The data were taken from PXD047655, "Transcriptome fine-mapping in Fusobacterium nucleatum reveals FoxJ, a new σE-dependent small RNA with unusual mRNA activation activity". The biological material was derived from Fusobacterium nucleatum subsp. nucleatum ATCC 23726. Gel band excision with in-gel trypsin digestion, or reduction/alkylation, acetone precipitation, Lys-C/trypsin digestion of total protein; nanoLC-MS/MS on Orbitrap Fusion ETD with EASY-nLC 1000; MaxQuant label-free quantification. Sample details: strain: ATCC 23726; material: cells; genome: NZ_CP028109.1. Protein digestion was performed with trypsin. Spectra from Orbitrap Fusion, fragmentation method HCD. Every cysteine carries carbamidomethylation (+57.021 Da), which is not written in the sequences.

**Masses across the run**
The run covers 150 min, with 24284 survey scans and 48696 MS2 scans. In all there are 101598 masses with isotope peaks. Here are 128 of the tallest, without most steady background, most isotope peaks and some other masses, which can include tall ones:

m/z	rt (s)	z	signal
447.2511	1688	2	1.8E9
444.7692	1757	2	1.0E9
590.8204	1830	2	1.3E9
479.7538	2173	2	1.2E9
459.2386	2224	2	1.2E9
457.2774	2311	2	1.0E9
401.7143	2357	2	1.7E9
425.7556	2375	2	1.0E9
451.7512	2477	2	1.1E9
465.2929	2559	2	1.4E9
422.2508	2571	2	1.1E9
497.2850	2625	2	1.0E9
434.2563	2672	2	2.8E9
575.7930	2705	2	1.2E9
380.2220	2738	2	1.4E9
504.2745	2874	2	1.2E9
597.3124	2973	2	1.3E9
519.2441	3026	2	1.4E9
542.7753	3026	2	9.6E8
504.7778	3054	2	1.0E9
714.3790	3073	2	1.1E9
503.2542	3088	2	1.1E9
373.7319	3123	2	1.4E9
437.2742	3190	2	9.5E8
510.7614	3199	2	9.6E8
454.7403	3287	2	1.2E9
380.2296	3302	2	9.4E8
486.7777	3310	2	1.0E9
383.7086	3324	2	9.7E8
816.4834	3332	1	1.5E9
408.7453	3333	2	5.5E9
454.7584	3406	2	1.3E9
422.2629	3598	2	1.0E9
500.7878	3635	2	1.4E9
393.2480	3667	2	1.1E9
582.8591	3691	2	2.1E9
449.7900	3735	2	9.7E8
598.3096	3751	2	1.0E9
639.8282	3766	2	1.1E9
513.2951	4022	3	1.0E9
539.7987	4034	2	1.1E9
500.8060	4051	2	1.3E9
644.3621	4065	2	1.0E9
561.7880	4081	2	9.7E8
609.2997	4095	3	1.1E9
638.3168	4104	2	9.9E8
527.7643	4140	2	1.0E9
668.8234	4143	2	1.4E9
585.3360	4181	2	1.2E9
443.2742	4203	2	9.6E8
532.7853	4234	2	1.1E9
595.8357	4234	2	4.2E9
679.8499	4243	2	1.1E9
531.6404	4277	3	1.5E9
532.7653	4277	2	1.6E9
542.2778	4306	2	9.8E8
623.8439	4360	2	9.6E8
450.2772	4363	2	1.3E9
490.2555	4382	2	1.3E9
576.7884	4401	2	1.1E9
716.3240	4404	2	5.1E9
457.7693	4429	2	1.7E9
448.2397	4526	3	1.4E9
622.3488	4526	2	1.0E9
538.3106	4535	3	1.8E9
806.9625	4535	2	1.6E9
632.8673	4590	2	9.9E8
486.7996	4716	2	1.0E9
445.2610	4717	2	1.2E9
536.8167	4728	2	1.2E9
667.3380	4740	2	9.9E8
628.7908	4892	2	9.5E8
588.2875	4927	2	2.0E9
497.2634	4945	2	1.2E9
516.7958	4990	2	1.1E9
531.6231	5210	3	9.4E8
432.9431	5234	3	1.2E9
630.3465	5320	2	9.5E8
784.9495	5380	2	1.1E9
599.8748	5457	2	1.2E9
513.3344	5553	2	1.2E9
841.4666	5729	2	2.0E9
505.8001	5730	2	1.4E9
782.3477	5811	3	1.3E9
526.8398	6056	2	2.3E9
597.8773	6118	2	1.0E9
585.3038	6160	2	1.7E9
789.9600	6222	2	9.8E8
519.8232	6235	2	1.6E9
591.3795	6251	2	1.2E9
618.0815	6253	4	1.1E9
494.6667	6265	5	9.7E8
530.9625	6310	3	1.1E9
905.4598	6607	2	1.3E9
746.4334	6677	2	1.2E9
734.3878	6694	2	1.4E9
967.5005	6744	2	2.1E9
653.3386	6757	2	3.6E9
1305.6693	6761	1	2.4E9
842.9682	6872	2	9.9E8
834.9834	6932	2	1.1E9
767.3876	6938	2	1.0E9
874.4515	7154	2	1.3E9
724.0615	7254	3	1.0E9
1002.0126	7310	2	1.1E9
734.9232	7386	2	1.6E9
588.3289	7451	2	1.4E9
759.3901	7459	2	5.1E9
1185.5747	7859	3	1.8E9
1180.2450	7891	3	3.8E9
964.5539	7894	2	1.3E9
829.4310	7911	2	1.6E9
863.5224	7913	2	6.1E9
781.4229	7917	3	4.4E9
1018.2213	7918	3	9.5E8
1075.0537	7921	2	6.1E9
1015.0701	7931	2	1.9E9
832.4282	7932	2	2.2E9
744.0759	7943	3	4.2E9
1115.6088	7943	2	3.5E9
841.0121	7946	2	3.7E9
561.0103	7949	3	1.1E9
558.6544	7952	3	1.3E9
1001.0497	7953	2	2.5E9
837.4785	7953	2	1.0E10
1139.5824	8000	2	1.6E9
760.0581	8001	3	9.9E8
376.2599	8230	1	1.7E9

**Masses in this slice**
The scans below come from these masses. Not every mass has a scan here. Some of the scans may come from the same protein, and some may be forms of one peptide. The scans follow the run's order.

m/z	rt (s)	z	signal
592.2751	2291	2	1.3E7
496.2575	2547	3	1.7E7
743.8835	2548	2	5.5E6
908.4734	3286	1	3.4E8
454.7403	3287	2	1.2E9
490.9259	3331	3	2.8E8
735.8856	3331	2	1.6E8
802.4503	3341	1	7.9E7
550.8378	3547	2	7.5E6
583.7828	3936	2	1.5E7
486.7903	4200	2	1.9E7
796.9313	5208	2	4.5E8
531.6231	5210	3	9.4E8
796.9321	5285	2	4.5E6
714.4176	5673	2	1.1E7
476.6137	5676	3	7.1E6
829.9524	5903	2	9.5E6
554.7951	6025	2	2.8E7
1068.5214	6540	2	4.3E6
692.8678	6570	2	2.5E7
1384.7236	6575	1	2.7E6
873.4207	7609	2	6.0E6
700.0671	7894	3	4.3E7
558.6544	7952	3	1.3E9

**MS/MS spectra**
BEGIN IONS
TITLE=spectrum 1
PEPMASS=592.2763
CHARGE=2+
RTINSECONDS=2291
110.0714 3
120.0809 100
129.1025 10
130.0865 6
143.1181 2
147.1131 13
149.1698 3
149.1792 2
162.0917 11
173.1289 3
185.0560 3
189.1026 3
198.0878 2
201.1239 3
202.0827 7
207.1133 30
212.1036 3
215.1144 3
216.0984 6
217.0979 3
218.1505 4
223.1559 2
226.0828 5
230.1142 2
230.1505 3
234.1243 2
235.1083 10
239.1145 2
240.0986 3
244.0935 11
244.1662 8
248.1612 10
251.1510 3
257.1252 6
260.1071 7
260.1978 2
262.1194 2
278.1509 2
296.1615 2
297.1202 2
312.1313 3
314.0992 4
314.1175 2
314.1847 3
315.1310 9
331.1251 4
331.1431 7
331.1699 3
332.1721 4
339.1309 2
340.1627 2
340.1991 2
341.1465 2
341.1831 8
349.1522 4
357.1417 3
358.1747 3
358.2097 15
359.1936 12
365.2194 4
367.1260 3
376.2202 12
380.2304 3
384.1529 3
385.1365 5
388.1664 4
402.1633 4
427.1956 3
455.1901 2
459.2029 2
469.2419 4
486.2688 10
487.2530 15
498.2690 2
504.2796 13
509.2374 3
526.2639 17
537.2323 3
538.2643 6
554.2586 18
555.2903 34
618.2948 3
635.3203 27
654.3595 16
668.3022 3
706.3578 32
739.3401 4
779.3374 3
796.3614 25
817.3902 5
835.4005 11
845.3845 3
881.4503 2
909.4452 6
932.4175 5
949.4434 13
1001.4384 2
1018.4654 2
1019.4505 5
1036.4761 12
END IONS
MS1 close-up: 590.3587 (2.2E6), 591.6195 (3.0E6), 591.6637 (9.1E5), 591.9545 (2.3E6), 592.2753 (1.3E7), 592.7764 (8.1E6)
Candidate: FSNEAMQQTK (0.99)
Source protein: Ribonuclease R (rnr, D5RAL6)
Matched peaks:
120.0809: imm(F)
706.3578: y6+
207.1133: a2+
635.3203: y5+
487.2530: y4-NH3+
358.2097: y3-H2O+
504.2796: y4+
147.1131: y1+
949.4434: y8+
359.1936: y3-NH3+
376.2202: y3+
1036.4761: y9+
835.4005: y7+
244.0935: internal-NE
129.1025: y1-H2O+
235.1083: b2+
486.2688: y4-H2O+
248.1612: y2+
315.1310: internal-NEA
202.0827: internal-SN
331.1431: b3-H2O+
260.1071: internal-MQ
257.1252: internal-QQ
216.0984: internal-NE-CO
130.0865: y1-NH3+
226.0828: internal-NE-H2O
817.3902: y7-H2O+
1019.4505: y9-NH3+
932.4175: y8-NH3+
388.1664: internal-MQQ
402.1633: internal-SNEA
331.1251: internal-SNE
349.1522: b3+
358.1747: internal-QQT
217.0979: b2-H2O+
230.1505: y2-H2O+
618.2948: y5-NH3+
212.1036: internal-QT-H2O
340.1627: internal-QQT-H2O
230.1142: internal-QT
297.1202: internal-NEA-H2O
1018.4654: y9-H2O+
459.2029: internal-AMQQ

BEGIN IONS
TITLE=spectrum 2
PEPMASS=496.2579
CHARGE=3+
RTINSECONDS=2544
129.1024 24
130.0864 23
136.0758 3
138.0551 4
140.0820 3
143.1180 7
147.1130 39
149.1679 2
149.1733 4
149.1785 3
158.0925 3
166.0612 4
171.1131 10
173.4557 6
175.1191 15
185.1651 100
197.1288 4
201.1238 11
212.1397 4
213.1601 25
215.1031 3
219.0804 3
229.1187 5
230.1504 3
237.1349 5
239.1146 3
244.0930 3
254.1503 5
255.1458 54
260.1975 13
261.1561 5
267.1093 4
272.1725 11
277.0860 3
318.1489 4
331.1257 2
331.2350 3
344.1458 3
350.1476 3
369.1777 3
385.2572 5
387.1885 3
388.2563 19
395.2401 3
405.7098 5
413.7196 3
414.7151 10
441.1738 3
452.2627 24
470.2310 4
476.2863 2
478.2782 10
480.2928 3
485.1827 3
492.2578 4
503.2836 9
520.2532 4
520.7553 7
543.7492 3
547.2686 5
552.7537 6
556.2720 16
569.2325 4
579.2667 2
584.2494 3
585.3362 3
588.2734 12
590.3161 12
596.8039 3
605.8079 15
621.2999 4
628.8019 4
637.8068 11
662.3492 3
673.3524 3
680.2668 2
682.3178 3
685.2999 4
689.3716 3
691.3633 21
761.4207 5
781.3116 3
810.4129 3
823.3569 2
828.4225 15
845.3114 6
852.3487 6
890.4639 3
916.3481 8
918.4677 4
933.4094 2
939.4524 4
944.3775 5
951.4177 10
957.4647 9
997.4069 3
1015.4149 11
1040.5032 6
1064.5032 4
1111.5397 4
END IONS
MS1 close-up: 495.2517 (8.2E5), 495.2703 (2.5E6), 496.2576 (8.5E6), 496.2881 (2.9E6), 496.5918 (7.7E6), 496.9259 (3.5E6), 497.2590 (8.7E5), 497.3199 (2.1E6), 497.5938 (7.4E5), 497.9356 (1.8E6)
Candidate: VIVAM(ox)EHTSN(deam)GAIK (0.99)
Source protein: 3-oxoacid CoA-transferase, B subunit (dxnH2, D5RCS1)
Matched peaks:
185.1651: a2+
147.1130: y1+
213.1601: b2+
129.1024: y1-H2O+
130.0864: y1-NH3+
691.3633: y7+
388.2563: y4+
556.2720: y11-CH4SO++
828.4225: y8+
605.8079: y12-CH4SO++
260.1975: y2+
588.2734: y11++
590.3161: y6+
637.8068: y12++
414.7151: y8++
171.1131: internal-VA
957.4647: y9+
503.2836: y5+
520.7553: y10-CH4SO++
143.1180: internal-VA-CO
1040.5032: y10-CH4SO+
552.7537: y10++
405.7098: y8-H2O++
939.4524: y9-H2O+
267.1093: internal-EH
318.1489: internal-VAM(ox)
628.8019: y12-H2O++
470.2310: y9-H2O++
1111.5397: y11-CH4SO+
810.4129: y8-H2O+
485.1827: internal-AM(ox)EH
673.3524: y7-H2O+
543.7492: y10-H2O++
239.1146: internal-HT
331.2350: y3+
244.0930: internal-N(deam)GA
219.0804: internal-AM(ox)
441.1738: internal-HTSN(deam)
277.0860: internal-M(ox)E
579.2667: y11-H2O++
331.1257: internal-SN(deam)GA

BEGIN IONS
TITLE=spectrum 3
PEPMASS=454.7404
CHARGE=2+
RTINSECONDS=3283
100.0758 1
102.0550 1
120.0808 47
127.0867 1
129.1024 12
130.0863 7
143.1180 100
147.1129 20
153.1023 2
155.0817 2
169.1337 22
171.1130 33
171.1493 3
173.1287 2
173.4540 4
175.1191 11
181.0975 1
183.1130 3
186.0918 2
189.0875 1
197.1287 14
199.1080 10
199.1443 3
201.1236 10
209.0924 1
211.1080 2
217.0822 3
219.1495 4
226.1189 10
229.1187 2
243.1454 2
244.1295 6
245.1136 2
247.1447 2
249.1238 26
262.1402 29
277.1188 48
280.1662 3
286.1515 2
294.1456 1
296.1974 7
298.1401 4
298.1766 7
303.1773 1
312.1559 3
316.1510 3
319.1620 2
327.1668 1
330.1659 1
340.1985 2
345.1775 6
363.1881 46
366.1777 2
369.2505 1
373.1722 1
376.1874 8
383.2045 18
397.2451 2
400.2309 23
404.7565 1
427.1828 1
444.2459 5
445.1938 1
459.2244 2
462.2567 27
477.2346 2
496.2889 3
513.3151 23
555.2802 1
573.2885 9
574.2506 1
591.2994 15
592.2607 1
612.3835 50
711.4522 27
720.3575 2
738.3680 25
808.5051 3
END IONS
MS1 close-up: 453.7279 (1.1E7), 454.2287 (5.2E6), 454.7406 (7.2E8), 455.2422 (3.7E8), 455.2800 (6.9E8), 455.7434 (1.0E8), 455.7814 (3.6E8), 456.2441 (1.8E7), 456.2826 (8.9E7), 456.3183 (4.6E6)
Candidate: AVFEVTDK (0.99)
Source protein: 3-oxoacid CoA-transferase, B subunit (dxnH2, D5RCS1)
Matched peaks:
143.1180: a2+
277.1188: internal-FE
120.0808: imm(F)
363.1881: y3+
171.1130: b2+
262.1402: y2+
462.2567: y4+
249.1238: internal-FE-CO
738.3680: y6+
147.1129: y1+
591.2994: y5+
129.1024: y1-H2O+
201.1236: internal-VT
573.2885: y5-H2O+
376.1874: internal-VFE
130.0863: y1-NH3+
244.1295: y2-H2O+
345.1775: y3-H2O+
444.2459: y4-H2O+
219.1495: internal-VF-CO
298.1401: internal-VTD-H2O
312.1559: internal-EVT-H2O
183.1130: internal-VT-H2O
316.1510: internal-VTD
217.0822: internal-TD
173.1287: internal-VT-CO
477.2346: internal-FEVT
153.1023: b2-H2O+
229.1187: internal-EV
720.3575: y6-H2O+
245.1136: y2-NH3+
247.1447: internal-VF
211.1080: internal-EV-H2O
102.0550: imm(E)
330.1659: internal-EVT
189.0875: internal-TD-CO
445.1938: internal-EVTD
Apparently also in the isolation window: TPVVLPQR, charge 2, m/z 455.28; its peaks: y1+ 175.1191, b2+ 199.1080, b3+ 298.1766, y2+ 303.1773, b4+ 397.2451, y3+ 400.2309, y4+ 513.3151, y5+ 612.3835, y6+ 711.4522, y7+ 808.5051

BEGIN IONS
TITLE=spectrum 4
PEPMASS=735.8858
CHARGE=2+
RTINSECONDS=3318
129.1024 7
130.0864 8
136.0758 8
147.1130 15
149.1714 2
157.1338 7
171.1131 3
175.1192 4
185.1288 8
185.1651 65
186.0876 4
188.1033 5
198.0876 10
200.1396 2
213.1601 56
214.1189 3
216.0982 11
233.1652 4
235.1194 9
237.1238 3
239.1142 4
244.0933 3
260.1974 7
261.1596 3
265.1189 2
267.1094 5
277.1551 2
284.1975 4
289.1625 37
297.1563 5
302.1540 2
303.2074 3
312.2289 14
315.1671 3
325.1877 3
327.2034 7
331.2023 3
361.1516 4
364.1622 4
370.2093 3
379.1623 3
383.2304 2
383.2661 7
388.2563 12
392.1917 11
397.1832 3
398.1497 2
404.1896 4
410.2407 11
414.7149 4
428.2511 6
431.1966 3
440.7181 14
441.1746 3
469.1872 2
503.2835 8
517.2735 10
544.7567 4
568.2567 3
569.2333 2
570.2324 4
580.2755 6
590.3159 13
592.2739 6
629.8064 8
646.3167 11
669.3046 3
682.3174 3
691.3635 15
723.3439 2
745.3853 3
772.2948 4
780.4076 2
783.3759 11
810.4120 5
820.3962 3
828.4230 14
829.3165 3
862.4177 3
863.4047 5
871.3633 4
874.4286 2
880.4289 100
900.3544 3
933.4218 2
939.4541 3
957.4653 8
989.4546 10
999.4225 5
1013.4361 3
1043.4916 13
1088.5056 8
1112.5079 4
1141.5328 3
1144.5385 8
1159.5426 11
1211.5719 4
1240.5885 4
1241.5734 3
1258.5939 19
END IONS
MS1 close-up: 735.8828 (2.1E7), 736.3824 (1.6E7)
Relative to scan 2, this peptide measures about 15.99 Da lighter. The peaks in common include scan 2's y2+, y4+, y5+, y6+, y7+, y8+, y8++ and y9+. Shifted by that mass, divided by the ion's charge: scan 2's y10++ to 544.7567, y11++ to 580.2755, y12++ to 629.8064.
Candidate: VIVAMEHTSN(deam)GAIK (0.99)
Source protein: 3-oxoacid CoA-transferase, B subunit (dxnH2, D5RCS1)
Matched peaks:
185.1651: a2+
213.1601: b2+
691.3635: y7+
147.1130: y1+
828.4230: y8+
312.2289: b3+
590.3159: y6+
388.2563: y4+
1159.5426: y11+
503.2835: y5+
1088.5056: y10+
629.8064: y12++
957.4653: y9+
130.0864: y1-NH3+
185.1288: internal-AI
383.2661: b4+
129.1024: y1-H2O+
260.1974: y2+
157.1338: internal-AI-CO
580.2755: y11++
267.1094: internal-EH
810.4120: y8-H2O+
284.1975: internal-IVA
1211.5719: b12+
544.7567: y10++
239.1142: internal-HT
414.7149: y8++
939.4541: y9-H2O+
1141.5328: y11-H2O+
171.1131: internal-VA
431.1966: internal-VAME
244.0933: internal-N(deam)GA
441.1746: internal-HTSN(deam)
469.1872: internal-AMEH
398.1497: internal-MEH
302.1540: internal-VAM
780.4076: b7+

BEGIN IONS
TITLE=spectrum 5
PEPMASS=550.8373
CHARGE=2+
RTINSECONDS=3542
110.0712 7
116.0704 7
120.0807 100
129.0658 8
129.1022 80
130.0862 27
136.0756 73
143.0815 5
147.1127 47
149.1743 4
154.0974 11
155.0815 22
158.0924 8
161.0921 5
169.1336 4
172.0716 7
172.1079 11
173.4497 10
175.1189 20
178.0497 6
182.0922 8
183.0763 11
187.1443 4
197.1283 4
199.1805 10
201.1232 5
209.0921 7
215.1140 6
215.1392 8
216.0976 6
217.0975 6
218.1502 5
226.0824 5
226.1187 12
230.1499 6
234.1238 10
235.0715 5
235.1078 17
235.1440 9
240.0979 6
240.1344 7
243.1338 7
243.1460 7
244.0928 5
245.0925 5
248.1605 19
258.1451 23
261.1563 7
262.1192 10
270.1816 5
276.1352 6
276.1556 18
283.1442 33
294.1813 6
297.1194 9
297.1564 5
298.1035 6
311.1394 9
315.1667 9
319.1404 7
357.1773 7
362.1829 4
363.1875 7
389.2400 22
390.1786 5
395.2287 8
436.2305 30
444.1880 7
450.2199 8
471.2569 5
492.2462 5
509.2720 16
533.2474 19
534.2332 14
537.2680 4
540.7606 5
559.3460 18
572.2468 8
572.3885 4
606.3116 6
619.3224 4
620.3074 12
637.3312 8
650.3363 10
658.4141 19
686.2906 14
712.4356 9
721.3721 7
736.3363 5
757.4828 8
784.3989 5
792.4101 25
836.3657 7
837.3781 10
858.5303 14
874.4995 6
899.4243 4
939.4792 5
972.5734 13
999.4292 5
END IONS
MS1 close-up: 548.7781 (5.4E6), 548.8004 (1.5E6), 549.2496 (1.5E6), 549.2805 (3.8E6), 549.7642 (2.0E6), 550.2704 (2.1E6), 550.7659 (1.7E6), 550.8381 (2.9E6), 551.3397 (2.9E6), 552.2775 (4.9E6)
Candidate: KNTVVGILEK (0.99)
Source protein: Ribonuclease R (rnr, D5RAL6)
Matched peaks:
129.1022: y1-H2O+
147.1127: y1+
130.0862: y1-NH3+
258.1451: y2-H2O+
389.2400: y3+
658.4141: y6+
559.3460: y5+
276.1556: y2+
858.5303: y8+
972.5734: y9+
226.1187: b2-NH3+
712.4356: b7+
757.4828: y7+
243.1460: b2+
Apparently also in the isolation window: QADFQNFTK, charge 2, m/z 549.76; its peaks: y2+ 248.1605, y3+ 395.2287, y4+ 509.2720, y5+ 637.3312, y6+ 784.3989, y7+ 899.4243

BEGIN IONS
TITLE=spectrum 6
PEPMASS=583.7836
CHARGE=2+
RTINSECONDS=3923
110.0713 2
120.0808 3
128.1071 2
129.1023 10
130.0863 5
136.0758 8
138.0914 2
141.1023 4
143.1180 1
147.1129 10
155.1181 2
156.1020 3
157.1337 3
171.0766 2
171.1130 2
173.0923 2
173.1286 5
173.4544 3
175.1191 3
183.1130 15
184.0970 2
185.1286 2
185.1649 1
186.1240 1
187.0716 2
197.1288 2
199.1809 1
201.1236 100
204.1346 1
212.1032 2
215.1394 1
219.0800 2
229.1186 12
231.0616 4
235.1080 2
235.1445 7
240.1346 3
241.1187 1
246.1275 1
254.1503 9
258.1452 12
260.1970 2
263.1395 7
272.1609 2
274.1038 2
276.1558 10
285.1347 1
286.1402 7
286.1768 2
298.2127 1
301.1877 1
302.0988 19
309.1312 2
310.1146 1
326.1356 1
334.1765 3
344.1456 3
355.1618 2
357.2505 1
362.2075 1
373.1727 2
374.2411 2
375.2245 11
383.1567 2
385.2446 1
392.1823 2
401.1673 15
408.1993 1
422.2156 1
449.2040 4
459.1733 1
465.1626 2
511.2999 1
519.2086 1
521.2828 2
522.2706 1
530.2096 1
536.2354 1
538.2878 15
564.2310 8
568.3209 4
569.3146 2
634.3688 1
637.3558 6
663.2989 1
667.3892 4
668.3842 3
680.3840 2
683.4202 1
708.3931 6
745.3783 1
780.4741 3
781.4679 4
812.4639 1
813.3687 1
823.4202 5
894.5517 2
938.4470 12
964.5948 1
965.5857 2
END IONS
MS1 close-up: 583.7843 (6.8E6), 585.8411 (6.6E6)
Candidate: DLDDAVYVEK (0.99)
Source protein: Ribonuclease R (rnr, D5RAL6)
Matched peaks:
201.1236: a2+
302.0988: internal-DDA
538.2878: y4+
401.1673: internal-DDAV
229.1186: b2+
258.1452: y2-H2O+
938.4470: y8+
375.2245: y3+
129.1023: y1-H2O+
147.1129: y1+
276.1558: y2+
136.0758: imm(Y)
286.1402: internal-DAV
263.1395: internal-VY
235.1445: internal-VY-CO
708.3931: y6+
637.3558: y5+
823.4202: y7+
130.0863: y1-NH3+
231.0616: internal-DD
449.2040: internal-DAVY
334.1765: internal-AVY
344.1456: b3+
392.1823: internal-YVE
171.1130: internal-AV
187.0716: internal-DA
143.1180: internal-AV-CO
530.2096: b5+
326.1356: b3-H2O+
459.1733: b4+
362.2075: internal-VYV
Apparently also in the isolation window: VTALLVGHNIK, charge 2, m/z 582.86; its peaks: y2+ 260.1970, b3+ 272.1609, y3+ 374.2411, b4+ 385.2446, y4+ 511.2999, y5+ 568.3209, y6+ 667.3892, y7+ 780.4741, y9+ 964.5948

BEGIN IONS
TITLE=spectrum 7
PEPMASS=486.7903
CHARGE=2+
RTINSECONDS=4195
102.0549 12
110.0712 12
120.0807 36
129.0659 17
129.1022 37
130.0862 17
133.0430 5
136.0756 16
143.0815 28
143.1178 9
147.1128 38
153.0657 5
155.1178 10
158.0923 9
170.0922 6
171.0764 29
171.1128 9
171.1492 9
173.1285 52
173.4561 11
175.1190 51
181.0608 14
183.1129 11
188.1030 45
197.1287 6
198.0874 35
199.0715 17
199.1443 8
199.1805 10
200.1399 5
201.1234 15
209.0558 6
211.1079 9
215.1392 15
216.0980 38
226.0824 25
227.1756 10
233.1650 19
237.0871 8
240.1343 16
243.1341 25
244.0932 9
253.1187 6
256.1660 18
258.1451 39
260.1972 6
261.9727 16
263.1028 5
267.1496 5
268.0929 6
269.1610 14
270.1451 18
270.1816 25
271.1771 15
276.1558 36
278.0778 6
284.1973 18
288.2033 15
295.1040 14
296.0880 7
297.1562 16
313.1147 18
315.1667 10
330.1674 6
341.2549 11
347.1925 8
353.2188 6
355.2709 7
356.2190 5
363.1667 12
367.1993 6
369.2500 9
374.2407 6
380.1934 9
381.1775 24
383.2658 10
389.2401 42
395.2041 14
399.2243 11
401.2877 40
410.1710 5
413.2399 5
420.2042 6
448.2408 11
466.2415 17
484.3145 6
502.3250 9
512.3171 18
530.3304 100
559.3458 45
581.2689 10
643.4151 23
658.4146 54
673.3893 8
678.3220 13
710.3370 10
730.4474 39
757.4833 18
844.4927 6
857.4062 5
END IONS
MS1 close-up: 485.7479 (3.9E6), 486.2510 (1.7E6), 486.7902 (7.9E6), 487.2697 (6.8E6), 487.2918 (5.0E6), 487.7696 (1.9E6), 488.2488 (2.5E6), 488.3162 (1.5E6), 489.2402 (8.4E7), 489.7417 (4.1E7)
Against scan 5, the neutral mass is about 128.09 Da lighter. The peaks in common include scan 5's y1+, y2+, y3+, y5+, y6+ and y7+.
Candidate: NTVVGILEK (0.99)
Source protein: Ribonuclease R (rnr, D5RAL6)
Matched peaks:
658.4146: y6+
188.1030: a2+
559.3458: y5+
389.2401: y3+
258.1451: y2-H2O+
147.1128: y1+
216.0980: b2+
129.1022: y1-H2O+
276.1558: y2+
198.0874: b2-H2O+
270.1816: internal-VGI
256.1660: internal-VVG
757.4833: y7+
284.1973: internal-GIL
199.0715: b2-NH3+
130.0862: y1-NH3+
297.1562: b3-H2O+
102.0549: imm(E)
315.1667: b3+
383.2658: internal-VGIL
502.3250: y4+
369.2500: internal-VVGI
484.3145: y4-H2O+
356.2190: internal-ILE
413.2399: internal-GILE
Apparently also in the isolation window: ENSIELLR, charge 2, m/z 487.27; its peaks: y1+ 175.1190, b2+ 244.0932, y2+ 288.2033, y3+ 401.2877, y4+ 530.3304, y5+ 643.4151, y6+ 730.4474, y7+ 844.4927

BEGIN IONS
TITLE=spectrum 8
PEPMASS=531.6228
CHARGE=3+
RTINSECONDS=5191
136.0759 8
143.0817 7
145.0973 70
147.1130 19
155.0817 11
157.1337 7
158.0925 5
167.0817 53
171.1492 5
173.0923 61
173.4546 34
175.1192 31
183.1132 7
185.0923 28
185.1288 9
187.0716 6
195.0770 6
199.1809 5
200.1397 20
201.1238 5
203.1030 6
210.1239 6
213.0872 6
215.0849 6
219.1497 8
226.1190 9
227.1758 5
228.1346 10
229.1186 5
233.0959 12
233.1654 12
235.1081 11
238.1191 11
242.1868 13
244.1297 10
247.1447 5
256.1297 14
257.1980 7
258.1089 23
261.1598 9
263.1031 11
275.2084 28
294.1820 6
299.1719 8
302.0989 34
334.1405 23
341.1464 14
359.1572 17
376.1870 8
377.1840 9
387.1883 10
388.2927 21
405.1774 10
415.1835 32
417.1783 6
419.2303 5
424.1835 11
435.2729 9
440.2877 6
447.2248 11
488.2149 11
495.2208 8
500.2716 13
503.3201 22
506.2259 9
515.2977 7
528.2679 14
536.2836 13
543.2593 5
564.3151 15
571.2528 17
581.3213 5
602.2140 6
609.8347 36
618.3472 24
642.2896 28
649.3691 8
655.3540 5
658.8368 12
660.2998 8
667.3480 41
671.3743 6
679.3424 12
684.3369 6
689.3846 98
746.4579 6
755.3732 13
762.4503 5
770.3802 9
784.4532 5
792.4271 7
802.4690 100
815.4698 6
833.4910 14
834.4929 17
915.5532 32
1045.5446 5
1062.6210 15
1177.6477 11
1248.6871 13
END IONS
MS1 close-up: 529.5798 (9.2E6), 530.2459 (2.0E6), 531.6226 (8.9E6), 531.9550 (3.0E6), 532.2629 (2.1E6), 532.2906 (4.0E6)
Candidate: ATTAADFIIADDLKK (0.99)
Source protein: 3-oxoacid CoA-transferase, B subunit (dxnH2, D5RCS1)
Matched peaks:
802.4690: y7+
689.3846: y6+
145.0973: a2+
173.0923: b2+
302.0989: internal-ADD
915.5532: y8+
415.1835: internal-IADD
275.2084: y2+
618.3472: y5+
334.1405: internal-ADF
258.1089: internal-AAD
503.3201: y4+
388.2927: y3+
147.1130: y1+
359.1572: internal-TAAD
1062.6210: y9+
256.1297: b3-H2O+
1248.6871: y11+
1177.6477: y10+
155.0817: b2-H2O+
447.2248: internal-ADFI
244.1297: internal-TAA
405.1774: internal-AADF
226.1190: internal-TAA-H2O
376.1870: internal-DFI
660.2998: b7-H2O+
257.1980: y2-H2O+
671.3743: y6-H2O+
784.4532: y7-H2O+

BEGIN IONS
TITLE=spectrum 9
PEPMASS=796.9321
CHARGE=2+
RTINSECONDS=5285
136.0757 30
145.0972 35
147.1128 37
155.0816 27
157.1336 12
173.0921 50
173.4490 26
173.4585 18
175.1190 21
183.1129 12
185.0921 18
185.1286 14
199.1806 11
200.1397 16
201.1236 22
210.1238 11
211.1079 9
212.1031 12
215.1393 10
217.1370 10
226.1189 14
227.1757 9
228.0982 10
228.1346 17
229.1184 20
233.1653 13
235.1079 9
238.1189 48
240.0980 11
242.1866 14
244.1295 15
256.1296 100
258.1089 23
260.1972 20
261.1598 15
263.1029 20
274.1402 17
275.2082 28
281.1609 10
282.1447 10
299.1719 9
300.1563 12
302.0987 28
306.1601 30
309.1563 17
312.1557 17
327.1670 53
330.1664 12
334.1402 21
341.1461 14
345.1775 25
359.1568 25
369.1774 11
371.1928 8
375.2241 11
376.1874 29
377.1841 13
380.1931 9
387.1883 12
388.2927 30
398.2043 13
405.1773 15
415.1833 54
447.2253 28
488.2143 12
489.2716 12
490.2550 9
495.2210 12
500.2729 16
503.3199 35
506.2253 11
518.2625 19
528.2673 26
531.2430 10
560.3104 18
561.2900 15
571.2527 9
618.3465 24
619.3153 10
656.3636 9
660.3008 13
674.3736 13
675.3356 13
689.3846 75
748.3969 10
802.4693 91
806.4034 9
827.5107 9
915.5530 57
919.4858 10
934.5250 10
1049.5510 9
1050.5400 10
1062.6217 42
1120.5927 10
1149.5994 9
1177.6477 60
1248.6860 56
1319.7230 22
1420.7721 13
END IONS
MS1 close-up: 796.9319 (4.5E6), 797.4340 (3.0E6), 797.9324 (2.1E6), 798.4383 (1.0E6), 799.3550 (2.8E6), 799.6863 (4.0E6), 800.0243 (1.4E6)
Same neutral mass as scan 8, in a different charge state, but 2 min later. Shared peaks include that scan's y4+, y5+, y6+, y7+, y8+, y9+, y10+ and y11+.
Candidate: ATTAADFIIADDLKK (0.99)
Source protein: 3-oxoacid CoA-transferase, B subunit (dxnH2, D5RCS1)
Matched peaks:
256.1296: b3-H2O+
802.4693: y7+
689.3846: y6+
1177.6477: y10+
915.5530: y8+
1248.6860: y11+
415.1833: internal-IADD
327.1670: b4-H2O+
173.0921: b2+
1062.6217: y9+
147.1128: y1+
145.0972: a2+
503.3199: y4+
388.2927: y3+
376.1874: internal-DFI
302.0987: internal-ADD
275.2082: y2+
447.2253: internal-ADFI
155.0816: b2-H2O+
345.1775: b4+
359.1568: internal-TAAD
618.3465: y5+
258.1089: internal-AAD
201.1236: internal-DL-CO
1319.7230: y12+
334.1402: internal-ADF
263.1029: internal-DF
229.1184: internal-DL
274.1402: b3+
405.1773: internal-AADF
244.1295: internal-TAA
261.1598: internal-FI
242.1866: internal-LK
185.1286: internal-IA
226.1189: internal-TAA-H2O
1420.7721: y13+
398.2043: b5-H2O+
233.1653: internal-FI-CO
660.3008: b7-H2O+
300.1563: internal-IAD
157.1336: internal-IA-CO
489.2716: internal-DFII
199.1806: internal-II-CO
531.2430: b6+
235.1079: internal-DF-CO
227.1757: internal-II

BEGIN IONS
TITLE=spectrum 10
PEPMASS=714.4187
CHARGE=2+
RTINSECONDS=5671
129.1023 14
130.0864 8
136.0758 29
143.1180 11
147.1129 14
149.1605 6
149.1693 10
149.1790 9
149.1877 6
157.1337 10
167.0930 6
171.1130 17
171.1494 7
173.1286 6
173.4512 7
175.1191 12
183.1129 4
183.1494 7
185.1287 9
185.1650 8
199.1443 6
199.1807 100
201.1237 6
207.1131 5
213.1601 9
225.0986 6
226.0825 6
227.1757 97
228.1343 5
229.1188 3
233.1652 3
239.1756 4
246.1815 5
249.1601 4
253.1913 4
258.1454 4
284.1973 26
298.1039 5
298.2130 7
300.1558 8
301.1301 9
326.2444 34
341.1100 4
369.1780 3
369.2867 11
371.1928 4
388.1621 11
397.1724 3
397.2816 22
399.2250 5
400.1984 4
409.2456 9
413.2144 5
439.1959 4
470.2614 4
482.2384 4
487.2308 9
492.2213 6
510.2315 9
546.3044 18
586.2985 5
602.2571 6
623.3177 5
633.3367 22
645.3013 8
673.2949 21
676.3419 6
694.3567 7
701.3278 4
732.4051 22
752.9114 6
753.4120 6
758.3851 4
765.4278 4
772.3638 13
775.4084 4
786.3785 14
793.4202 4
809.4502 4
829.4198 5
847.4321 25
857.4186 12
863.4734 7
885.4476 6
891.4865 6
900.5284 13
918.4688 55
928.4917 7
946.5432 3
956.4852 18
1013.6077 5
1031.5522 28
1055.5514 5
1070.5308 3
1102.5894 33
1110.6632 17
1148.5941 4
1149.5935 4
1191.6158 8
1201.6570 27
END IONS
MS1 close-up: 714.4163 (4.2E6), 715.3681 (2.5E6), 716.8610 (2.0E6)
Candidate: LIVAIADVSHYVK (0.99)
Source protein: Ribonuclease R (rnr, D5RAL6)
Matched peaks:
199.1807: a2+
227.1757: b2+
918.4688: y8+
326.2444: b3+
1102.5894: y10+
136.0758: imm(Y)
1031.5522: y9+
1201.6570: y11+
284.1973: internal-IVA
847.4321: y7+
397.2816: b4+
633.3367: y5+
732.4051: y6+
546.3044: y4+
171.1130: internal-VA
129.1023: y1-H2O+
147.1129: y1+
388.1621: internal-SHY
143.1180: internal-VA-CO
369.2867: a4+
157.1337: internal-AI-CO
409.2456: y3+
487.2308: internal-VSHY
185.1287: internal-AI
301.1301: internal-HY
213.1601: internal-IV
300.1558: internal-IAD
130.0864: y1-NH3+
185.1650: internal-IV-CO
225.0986: internal-SH
246.1815: y2+
829.4198: y7-H2O+
399.2250: internal-IADV
439.1959: internal-DVSH
371.1928: internal-AIAD
400.1984: internal-HYV

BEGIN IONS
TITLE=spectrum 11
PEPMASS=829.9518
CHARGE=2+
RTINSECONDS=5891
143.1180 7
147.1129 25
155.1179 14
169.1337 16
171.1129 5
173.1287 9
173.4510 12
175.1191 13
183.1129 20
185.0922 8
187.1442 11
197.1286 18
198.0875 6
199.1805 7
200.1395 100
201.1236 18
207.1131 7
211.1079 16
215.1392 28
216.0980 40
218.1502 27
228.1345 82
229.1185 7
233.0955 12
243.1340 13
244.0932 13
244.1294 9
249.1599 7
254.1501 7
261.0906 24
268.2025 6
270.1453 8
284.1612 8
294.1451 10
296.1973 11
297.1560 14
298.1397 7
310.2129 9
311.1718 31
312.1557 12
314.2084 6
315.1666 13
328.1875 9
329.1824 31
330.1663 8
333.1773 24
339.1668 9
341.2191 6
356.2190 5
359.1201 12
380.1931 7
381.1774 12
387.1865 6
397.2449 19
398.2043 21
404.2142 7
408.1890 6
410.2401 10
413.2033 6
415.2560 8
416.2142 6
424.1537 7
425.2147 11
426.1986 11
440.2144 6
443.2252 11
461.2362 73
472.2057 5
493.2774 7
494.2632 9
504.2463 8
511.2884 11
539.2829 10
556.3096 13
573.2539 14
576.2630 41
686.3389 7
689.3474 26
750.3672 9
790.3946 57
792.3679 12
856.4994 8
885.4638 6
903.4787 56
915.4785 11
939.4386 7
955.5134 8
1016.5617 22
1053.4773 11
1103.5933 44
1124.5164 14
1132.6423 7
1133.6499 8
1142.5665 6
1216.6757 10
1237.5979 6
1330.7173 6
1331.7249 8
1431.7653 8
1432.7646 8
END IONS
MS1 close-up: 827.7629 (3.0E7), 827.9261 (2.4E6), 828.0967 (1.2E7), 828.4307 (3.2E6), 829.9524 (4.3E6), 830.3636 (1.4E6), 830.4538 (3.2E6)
Candidate: NLTNLSIITIDGADAK (0.99)
Source protein: Ribonuclease R (rnr, D5RAL6)
Matched peaks:
200.1395: a2+
228.1345: b2+
461.2362: y5+
790.3946: y8+
903.4787: y9+
1103.5933: y11+
576.2630: y6+
216.0980: internal-TN
311.1718: b3-H2O+
329.1824: b3+
215.1392: internal-LT
218.1502: y2+
689.3474: y7+
147.1129: y1+
333.1773: y3+
1016.5617: y10+
197.1286: internal-LT-H2O
201.1236: y2-NH3+
211.1079: b2-NH3+
556.3096: b5+
315.1666: y3-H2O+
244.0932: internal-DGA
312.1557: b3-NH3+
359.1201: internal-DGAD
425.2147: b4-H2O+
187.1442: internal-LT-CO
296.1973: internal-LSI-H2O
443.2252: b4+
426.1986: b4-NH3+
539.2829: b5-NH3+
1216.6757: y12+
1331.7249: y13+ isotope
330.1663: internal-TID
415.2560: internal-SIIT
1432.7646: y14+ isotope
1431.7653: y14+
229.1185: internal-ID
404.2142: y4+
314.2084: internal-LSI
1330.7173: y13+
416.2142: internal-TNLS
198.0875: internal-TN-H2O
387.1865: y4-NH3+
885.4638: y9-H2O+

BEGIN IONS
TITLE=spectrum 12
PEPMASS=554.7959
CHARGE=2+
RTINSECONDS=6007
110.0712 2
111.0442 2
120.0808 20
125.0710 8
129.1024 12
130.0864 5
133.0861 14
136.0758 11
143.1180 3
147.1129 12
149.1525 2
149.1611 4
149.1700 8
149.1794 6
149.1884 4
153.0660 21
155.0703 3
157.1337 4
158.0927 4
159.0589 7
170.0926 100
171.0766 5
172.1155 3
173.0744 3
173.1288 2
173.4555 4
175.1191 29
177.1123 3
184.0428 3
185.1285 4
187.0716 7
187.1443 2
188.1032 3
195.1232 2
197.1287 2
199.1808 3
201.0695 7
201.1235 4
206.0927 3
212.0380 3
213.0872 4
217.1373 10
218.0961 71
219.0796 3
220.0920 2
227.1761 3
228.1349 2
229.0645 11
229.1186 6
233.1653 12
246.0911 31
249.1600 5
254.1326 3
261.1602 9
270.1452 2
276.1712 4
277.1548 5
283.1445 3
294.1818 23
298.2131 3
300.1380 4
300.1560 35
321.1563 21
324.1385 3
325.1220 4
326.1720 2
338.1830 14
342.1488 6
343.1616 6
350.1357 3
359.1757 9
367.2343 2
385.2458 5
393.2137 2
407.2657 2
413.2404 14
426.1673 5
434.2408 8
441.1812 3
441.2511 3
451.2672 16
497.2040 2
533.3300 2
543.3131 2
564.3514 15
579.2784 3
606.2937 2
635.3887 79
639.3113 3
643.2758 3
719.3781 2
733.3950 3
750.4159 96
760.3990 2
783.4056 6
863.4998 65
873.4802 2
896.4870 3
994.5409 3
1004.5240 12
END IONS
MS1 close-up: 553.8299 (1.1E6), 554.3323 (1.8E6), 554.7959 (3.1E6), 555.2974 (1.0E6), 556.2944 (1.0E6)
Candidate: NMIDALIYR (0.99)
Source protein: Ribonuclease R (rnr, D5RAL6)
Matched peaks:
750.4159: y6+
635.3887: y5+
218.0961: a2+
863.4998: y7+
300.1560: internal-IDA
246.0911: b2+
175.1191: y1+
321.1563: y2-NH3+
451.2672: y3+
564.3514: y4+
338.1830: y2+
413.2404: internal-IDAL
136.0758: imm(Y)
229.0645: b2-NH3+
359.1757: b3+
434.2408: y3-NH3+
187.0716: internal-DA
229.1186: internal-ID
342.1488: b3-NH3+
249.1600: internal-IY-CO
277.1548: internal-IY
158.0927: y1-NH3+
185.1285: internal-AL
201.1235: internal-ID-CO
157.1337: internal-AL-CO
199.1808: internal-LI-CO
733.3950: y6-NH3+
994.5409: y8+
298.2131: internal-ALI
227.1761: internal-LI

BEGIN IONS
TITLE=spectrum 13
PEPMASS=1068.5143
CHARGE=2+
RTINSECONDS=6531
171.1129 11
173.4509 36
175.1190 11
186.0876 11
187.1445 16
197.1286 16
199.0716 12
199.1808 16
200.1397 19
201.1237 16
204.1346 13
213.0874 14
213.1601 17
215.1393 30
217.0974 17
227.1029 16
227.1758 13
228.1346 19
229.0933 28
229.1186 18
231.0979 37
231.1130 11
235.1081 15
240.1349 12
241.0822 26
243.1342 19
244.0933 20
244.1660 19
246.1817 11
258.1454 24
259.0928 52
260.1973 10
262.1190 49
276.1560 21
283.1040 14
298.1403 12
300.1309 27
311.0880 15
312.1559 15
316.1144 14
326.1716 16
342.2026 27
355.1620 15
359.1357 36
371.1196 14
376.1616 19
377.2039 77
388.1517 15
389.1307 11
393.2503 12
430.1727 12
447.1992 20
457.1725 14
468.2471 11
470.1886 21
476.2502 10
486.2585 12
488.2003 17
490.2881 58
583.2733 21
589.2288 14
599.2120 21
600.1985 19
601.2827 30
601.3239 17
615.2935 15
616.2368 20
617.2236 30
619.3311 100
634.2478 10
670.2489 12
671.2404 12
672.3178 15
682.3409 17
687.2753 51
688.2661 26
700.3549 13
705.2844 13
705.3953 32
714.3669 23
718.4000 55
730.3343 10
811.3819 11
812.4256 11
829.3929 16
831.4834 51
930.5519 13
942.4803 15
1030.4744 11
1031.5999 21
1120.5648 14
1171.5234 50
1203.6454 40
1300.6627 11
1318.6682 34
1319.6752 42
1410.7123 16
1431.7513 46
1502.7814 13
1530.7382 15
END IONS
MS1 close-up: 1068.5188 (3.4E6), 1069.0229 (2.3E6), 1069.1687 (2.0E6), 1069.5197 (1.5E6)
Candidate: EEFNNALDGDTVLVEITEK (0.45) / EEFNNALDGDTVLVELTEK (0.45)
The I/L forms fit the peaks equally well.
Source protein: Ribonuclease R (rnr, D5RAL6)
Matched peaks for the first candidate:
619.3311: y5+
377.2039: y3+
490.2881: y4+
718.4000: y6+
259.0928: b2+
687.2753: b6-H2O+
831.4834: y7+
1431.7513: y13+
1319.6752: y12+ isotope
1203.6454: y11+
231.0979: a2+
1318.6682: y12+
617.2236: b5-NH3+
342.2026: internal-LVE
300.1309: internal-NNA
241.0822: b2-H2O+
258.1454: y2-H2O+
1031.5999: y9+
276.1560: y2+
447.1992: internal-FNNA
616.2368: b5-H2O+
376.1616: internal-FNN
601.3239: y5-H2O+
388.1517: b3-H2O+
930.5519: y8+
705.2844: b6+
389.1307: internal-DGDT
1300.6627: y12-H2O+
634.2478: b5+

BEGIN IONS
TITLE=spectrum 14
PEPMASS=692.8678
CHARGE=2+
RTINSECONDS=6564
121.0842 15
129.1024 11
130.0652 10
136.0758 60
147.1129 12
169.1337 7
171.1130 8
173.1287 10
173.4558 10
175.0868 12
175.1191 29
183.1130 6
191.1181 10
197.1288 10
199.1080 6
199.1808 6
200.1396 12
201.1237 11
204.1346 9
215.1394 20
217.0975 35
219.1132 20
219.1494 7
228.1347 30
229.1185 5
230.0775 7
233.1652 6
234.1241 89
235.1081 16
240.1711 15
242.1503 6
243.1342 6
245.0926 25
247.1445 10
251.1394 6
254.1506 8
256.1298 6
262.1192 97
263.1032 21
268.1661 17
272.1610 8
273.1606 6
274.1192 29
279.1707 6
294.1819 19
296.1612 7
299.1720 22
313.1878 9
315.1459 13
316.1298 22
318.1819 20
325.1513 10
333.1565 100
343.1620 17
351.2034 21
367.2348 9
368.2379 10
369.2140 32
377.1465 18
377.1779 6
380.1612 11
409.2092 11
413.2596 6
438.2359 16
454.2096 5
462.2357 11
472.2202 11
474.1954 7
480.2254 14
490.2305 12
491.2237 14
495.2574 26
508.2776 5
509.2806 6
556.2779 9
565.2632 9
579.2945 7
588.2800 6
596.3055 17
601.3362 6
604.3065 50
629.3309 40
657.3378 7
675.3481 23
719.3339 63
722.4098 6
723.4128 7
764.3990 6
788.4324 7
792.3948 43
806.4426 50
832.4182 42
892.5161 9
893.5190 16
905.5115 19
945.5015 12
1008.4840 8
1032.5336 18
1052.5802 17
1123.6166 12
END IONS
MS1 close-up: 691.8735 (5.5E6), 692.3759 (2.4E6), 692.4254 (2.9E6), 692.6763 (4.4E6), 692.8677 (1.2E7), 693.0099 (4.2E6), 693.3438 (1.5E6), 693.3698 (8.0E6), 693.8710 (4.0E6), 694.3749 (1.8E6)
Candidate: NFAFVIPTGSFGK (0.99)
Source protein: Ribonuclease R (rnr, D5RAL6)
Matched peaks:
333.1565: b3+
262.1192: b2+
234.1241: a2+
806.4426: y8+
369.2140: internal-IPTG
495.2574: y5+
245.0926: b2-NH3+
675.3481: b6-NH3+
316.1298: b3-NH3+
351.2034: y3+
318.1819: internal-AFV
905.5115: y9+
343.1620: internal-PTGS
1052.5802: y10+
596.3055: y6+
438.2359: y4+
480.2254: b4+
315.1459: b3-H2O+
490.2305: internal-PTGSF
1123.6166: y11+
147.1129: y1+
129.1024: y1-H2O+
204.1346: y2+
788.4324: y8-H2O+
579.2945: b5+
256.1298: internal-PTG

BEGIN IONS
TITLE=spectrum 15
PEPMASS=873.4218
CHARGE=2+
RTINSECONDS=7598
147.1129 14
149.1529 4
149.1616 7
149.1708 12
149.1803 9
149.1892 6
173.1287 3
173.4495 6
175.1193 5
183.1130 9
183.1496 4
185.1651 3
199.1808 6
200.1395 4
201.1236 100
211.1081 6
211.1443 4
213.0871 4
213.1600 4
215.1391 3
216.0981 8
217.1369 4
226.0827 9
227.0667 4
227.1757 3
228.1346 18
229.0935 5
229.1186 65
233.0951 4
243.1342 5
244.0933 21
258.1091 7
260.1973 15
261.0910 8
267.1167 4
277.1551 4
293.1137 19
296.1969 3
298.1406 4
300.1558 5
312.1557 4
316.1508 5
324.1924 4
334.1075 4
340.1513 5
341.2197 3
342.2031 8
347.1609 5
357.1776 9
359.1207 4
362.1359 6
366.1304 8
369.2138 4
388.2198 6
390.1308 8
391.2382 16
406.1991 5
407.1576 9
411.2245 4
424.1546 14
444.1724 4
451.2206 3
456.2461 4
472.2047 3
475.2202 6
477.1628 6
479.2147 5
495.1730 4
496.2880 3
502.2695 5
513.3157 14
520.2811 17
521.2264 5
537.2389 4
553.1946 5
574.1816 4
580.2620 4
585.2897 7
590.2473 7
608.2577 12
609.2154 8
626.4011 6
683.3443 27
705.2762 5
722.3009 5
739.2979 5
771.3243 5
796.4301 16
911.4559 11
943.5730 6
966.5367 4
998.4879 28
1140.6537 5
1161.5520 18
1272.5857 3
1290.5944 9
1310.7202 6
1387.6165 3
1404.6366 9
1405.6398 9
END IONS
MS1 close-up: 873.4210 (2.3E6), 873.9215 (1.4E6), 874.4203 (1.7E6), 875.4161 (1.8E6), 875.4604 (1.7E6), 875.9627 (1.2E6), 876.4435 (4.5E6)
Candidate: DLINEYSDIYEMLK (0.99)
Source protein: Ribonuclease R (rnr, D5RAL6)
Matched peaks:
201.1236: a2+
229.1186: b2+
998.4879: y8+
683.3443: y5+
244.0933: internal-NE
293.1137: internal-EY
228.1346: internal-IN
1161.5520: y9+
520.2811: y4+
796.4301: y6+
391.2382: y3+
260.1973: y2+
424.1546: internal-YEM
147.1129: y1+
911.4559: y7+
226.0827: internal-NE-H2O
1405.6398: y11+ isotope
1404.6366: y11+
407.1576: internal-NEY
1290.5944: y10+
357.1776: internal-INE
216.0981: internal-NE-CO
366.1304: internal-YSD
342.2031: b3+
261.0910: internal-EM
585.2897: b5+
199.1808: internal-LI-CO
211.1081: b2-H2O+
406.1991: internal-IYE
316.1508: internal-SDI
479.2147: internal-YSDI
502.2695: y4-H2O+
521.2264: internal-DIYE
537.2389: internal-IYEM
324.1924: b3-H2O+
298.1406: internal-SDI-H2O
200.1395: internal-IN-CO
495.1730: internal-EYSD
456.2461: b4+
277.1551: internal-IY
233.0951: internal-EM-CO
341.2197: internal-LIN
1387.6165: y11-NH3+
1272.5857: y10-H2O+
227.1757: internal-LI

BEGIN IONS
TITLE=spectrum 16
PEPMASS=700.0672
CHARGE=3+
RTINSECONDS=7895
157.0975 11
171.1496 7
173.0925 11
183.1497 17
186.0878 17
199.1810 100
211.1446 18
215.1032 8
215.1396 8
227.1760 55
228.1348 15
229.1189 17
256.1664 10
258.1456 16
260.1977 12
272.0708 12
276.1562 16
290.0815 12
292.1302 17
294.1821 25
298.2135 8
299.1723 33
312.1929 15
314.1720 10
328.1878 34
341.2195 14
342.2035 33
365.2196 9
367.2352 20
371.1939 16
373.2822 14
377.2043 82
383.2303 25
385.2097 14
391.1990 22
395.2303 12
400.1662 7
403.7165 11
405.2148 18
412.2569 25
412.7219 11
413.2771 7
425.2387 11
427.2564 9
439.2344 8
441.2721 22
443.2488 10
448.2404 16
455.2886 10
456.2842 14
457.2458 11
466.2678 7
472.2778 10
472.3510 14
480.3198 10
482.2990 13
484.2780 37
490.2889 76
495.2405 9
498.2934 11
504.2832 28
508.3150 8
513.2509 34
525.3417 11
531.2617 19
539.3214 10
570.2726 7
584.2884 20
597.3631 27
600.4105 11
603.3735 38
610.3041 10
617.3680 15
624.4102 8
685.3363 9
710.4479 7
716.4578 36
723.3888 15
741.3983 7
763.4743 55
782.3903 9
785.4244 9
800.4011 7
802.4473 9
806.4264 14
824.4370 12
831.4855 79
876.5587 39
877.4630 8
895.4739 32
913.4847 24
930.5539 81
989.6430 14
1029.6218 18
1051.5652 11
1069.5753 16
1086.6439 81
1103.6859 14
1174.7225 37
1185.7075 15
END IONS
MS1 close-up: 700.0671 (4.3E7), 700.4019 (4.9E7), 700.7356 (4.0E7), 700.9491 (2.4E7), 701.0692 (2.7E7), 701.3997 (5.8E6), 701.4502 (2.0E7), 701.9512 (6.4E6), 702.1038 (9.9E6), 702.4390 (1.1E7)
Candidate: ECKLPLTAVGVVDLIITEK (0.99)
Source protein: 3-oxoacid CoA-transferase, B subunit (dxnH2, D5RCS1)
Matched peaks:
377.2043: y3+
930.5539: y8+
1086.6439: y10+
831.4855: y7+
490.2889: y4+
603.3735: y5+
716.4578: y6+
513.2509: b4-H2O+
328.1878: internal-VDL
342.2035: internal-DLI
895.4739: b8-H2O+
294.1821: internal-PLT-H2O
383.2303: internal-PLTA
913.4847: b8+
441.2721: internal-VDLI
531.2617: b4+
1029.6218: y9+
276.1562: y2+
258.1456: y2-H2O+
448.2404: b8-H2O++
1069.5753: b10+
371.1939: internal-GVVD
312.1929: internal-PLT
723.3888: b6-H2O+
228.1348: internal-AVG
1185.7075: y11+
482.2990: internal-PLTAV
290.0815: b2+
272.0708: b2-H2O+
824.4370: b7-H2O+
412.7219: b7-H2O++
1051.5652: b10-H2O+
457.2458: b8++
256.1664: internal-VGV
610.3041: b5-H2O+
472.2778: y4-H2O+
314.1720: internal-VVD
455.2886: internal-DLII
539.3214: internal-PLTAVG
427.2564: internal-VVDL
741.3983: b6+
400.1662: b3-H2O+
Apparently also in the isolation window: LIANLIYQVILK, charge 2, m/z 700.95; its peaks: b2+ 227.1760, y2+ 260.1977, b3+ 298.2135, y3+ 373.2822, b4+ 412.2569, y4+ 472.3510, b5+ 525.3417, y5+ 600.4105, y6+ 763.4743, y7+ 876.5587, y8+ 989.6430, y9+ 1103.6859, y10+ 1174.7225

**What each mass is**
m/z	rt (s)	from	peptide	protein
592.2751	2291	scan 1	FSNEAMQQTK	rnr
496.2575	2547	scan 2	VIVAM(ox)EHTSN(deam)GAIK	dxnH2
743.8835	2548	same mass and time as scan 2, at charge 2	VIVAM(ox)EHTSN(deam)GAIK	dxnH2
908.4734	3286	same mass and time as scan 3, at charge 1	AVFEVTDK	dxnH2
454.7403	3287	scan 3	AVFEVTDK	dxnH2
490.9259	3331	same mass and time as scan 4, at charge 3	VIVAMEHTSN(deam)GAIK	dxnH2
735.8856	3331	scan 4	VIVAMEHTSN(deam)GAIK	dxnH2
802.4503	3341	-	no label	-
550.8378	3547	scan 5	KNTVVGILEK	rnr
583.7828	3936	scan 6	DLDDAVYVEK	rnr
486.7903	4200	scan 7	NTVVGILEK	rnr
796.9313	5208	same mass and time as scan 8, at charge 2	ATTAADFIIADDLKK	dxnH2
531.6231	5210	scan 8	ATTAADFIIADDLKK	dxnH2
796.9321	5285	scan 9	ATTAADFIIADDLKK	dxnH2
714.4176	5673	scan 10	LIVAIADVSHYVK	rnr
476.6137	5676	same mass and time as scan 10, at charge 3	LIVAIADVSHYVK	rnr
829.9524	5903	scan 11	NLTNLSIITIDGADAK	rnr
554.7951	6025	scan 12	NMIDALIYR	rnr
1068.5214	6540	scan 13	EEFNNALDGDTVLVEITEK (I or L uncertain)	rnr
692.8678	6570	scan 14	NFAFVIPTGSFGK	rnr
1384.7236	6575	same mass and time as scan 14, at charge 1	NFAFVIPTGSFGK	rnr
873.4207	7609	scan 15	DLINEYSDIYEMLK	rnr
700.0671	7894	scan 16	ECKLPLTAVGVVDLIITEK	dxnH2
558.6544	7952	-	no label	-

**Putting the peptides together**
- Scans 1, 5, 6, 7, 10, 11, 12, 13, 14 and 15: 10 peptides of Ribonuclease R (rnr, D5RAL6). These scans cover residues 99-117, 136-145, 148-160, 208-216, 223-232, 246-271, 279-291 and 379-392 of its 700 residues.
- Scans 2, 3, 4, 8, 9 and 16: 4 peptides of 3-oxoacid CoA-transferase, B subunit (dxnH2, D5RCS1). These scans cover residues 142-155, 159-185 and 203-217 of its 217 residues.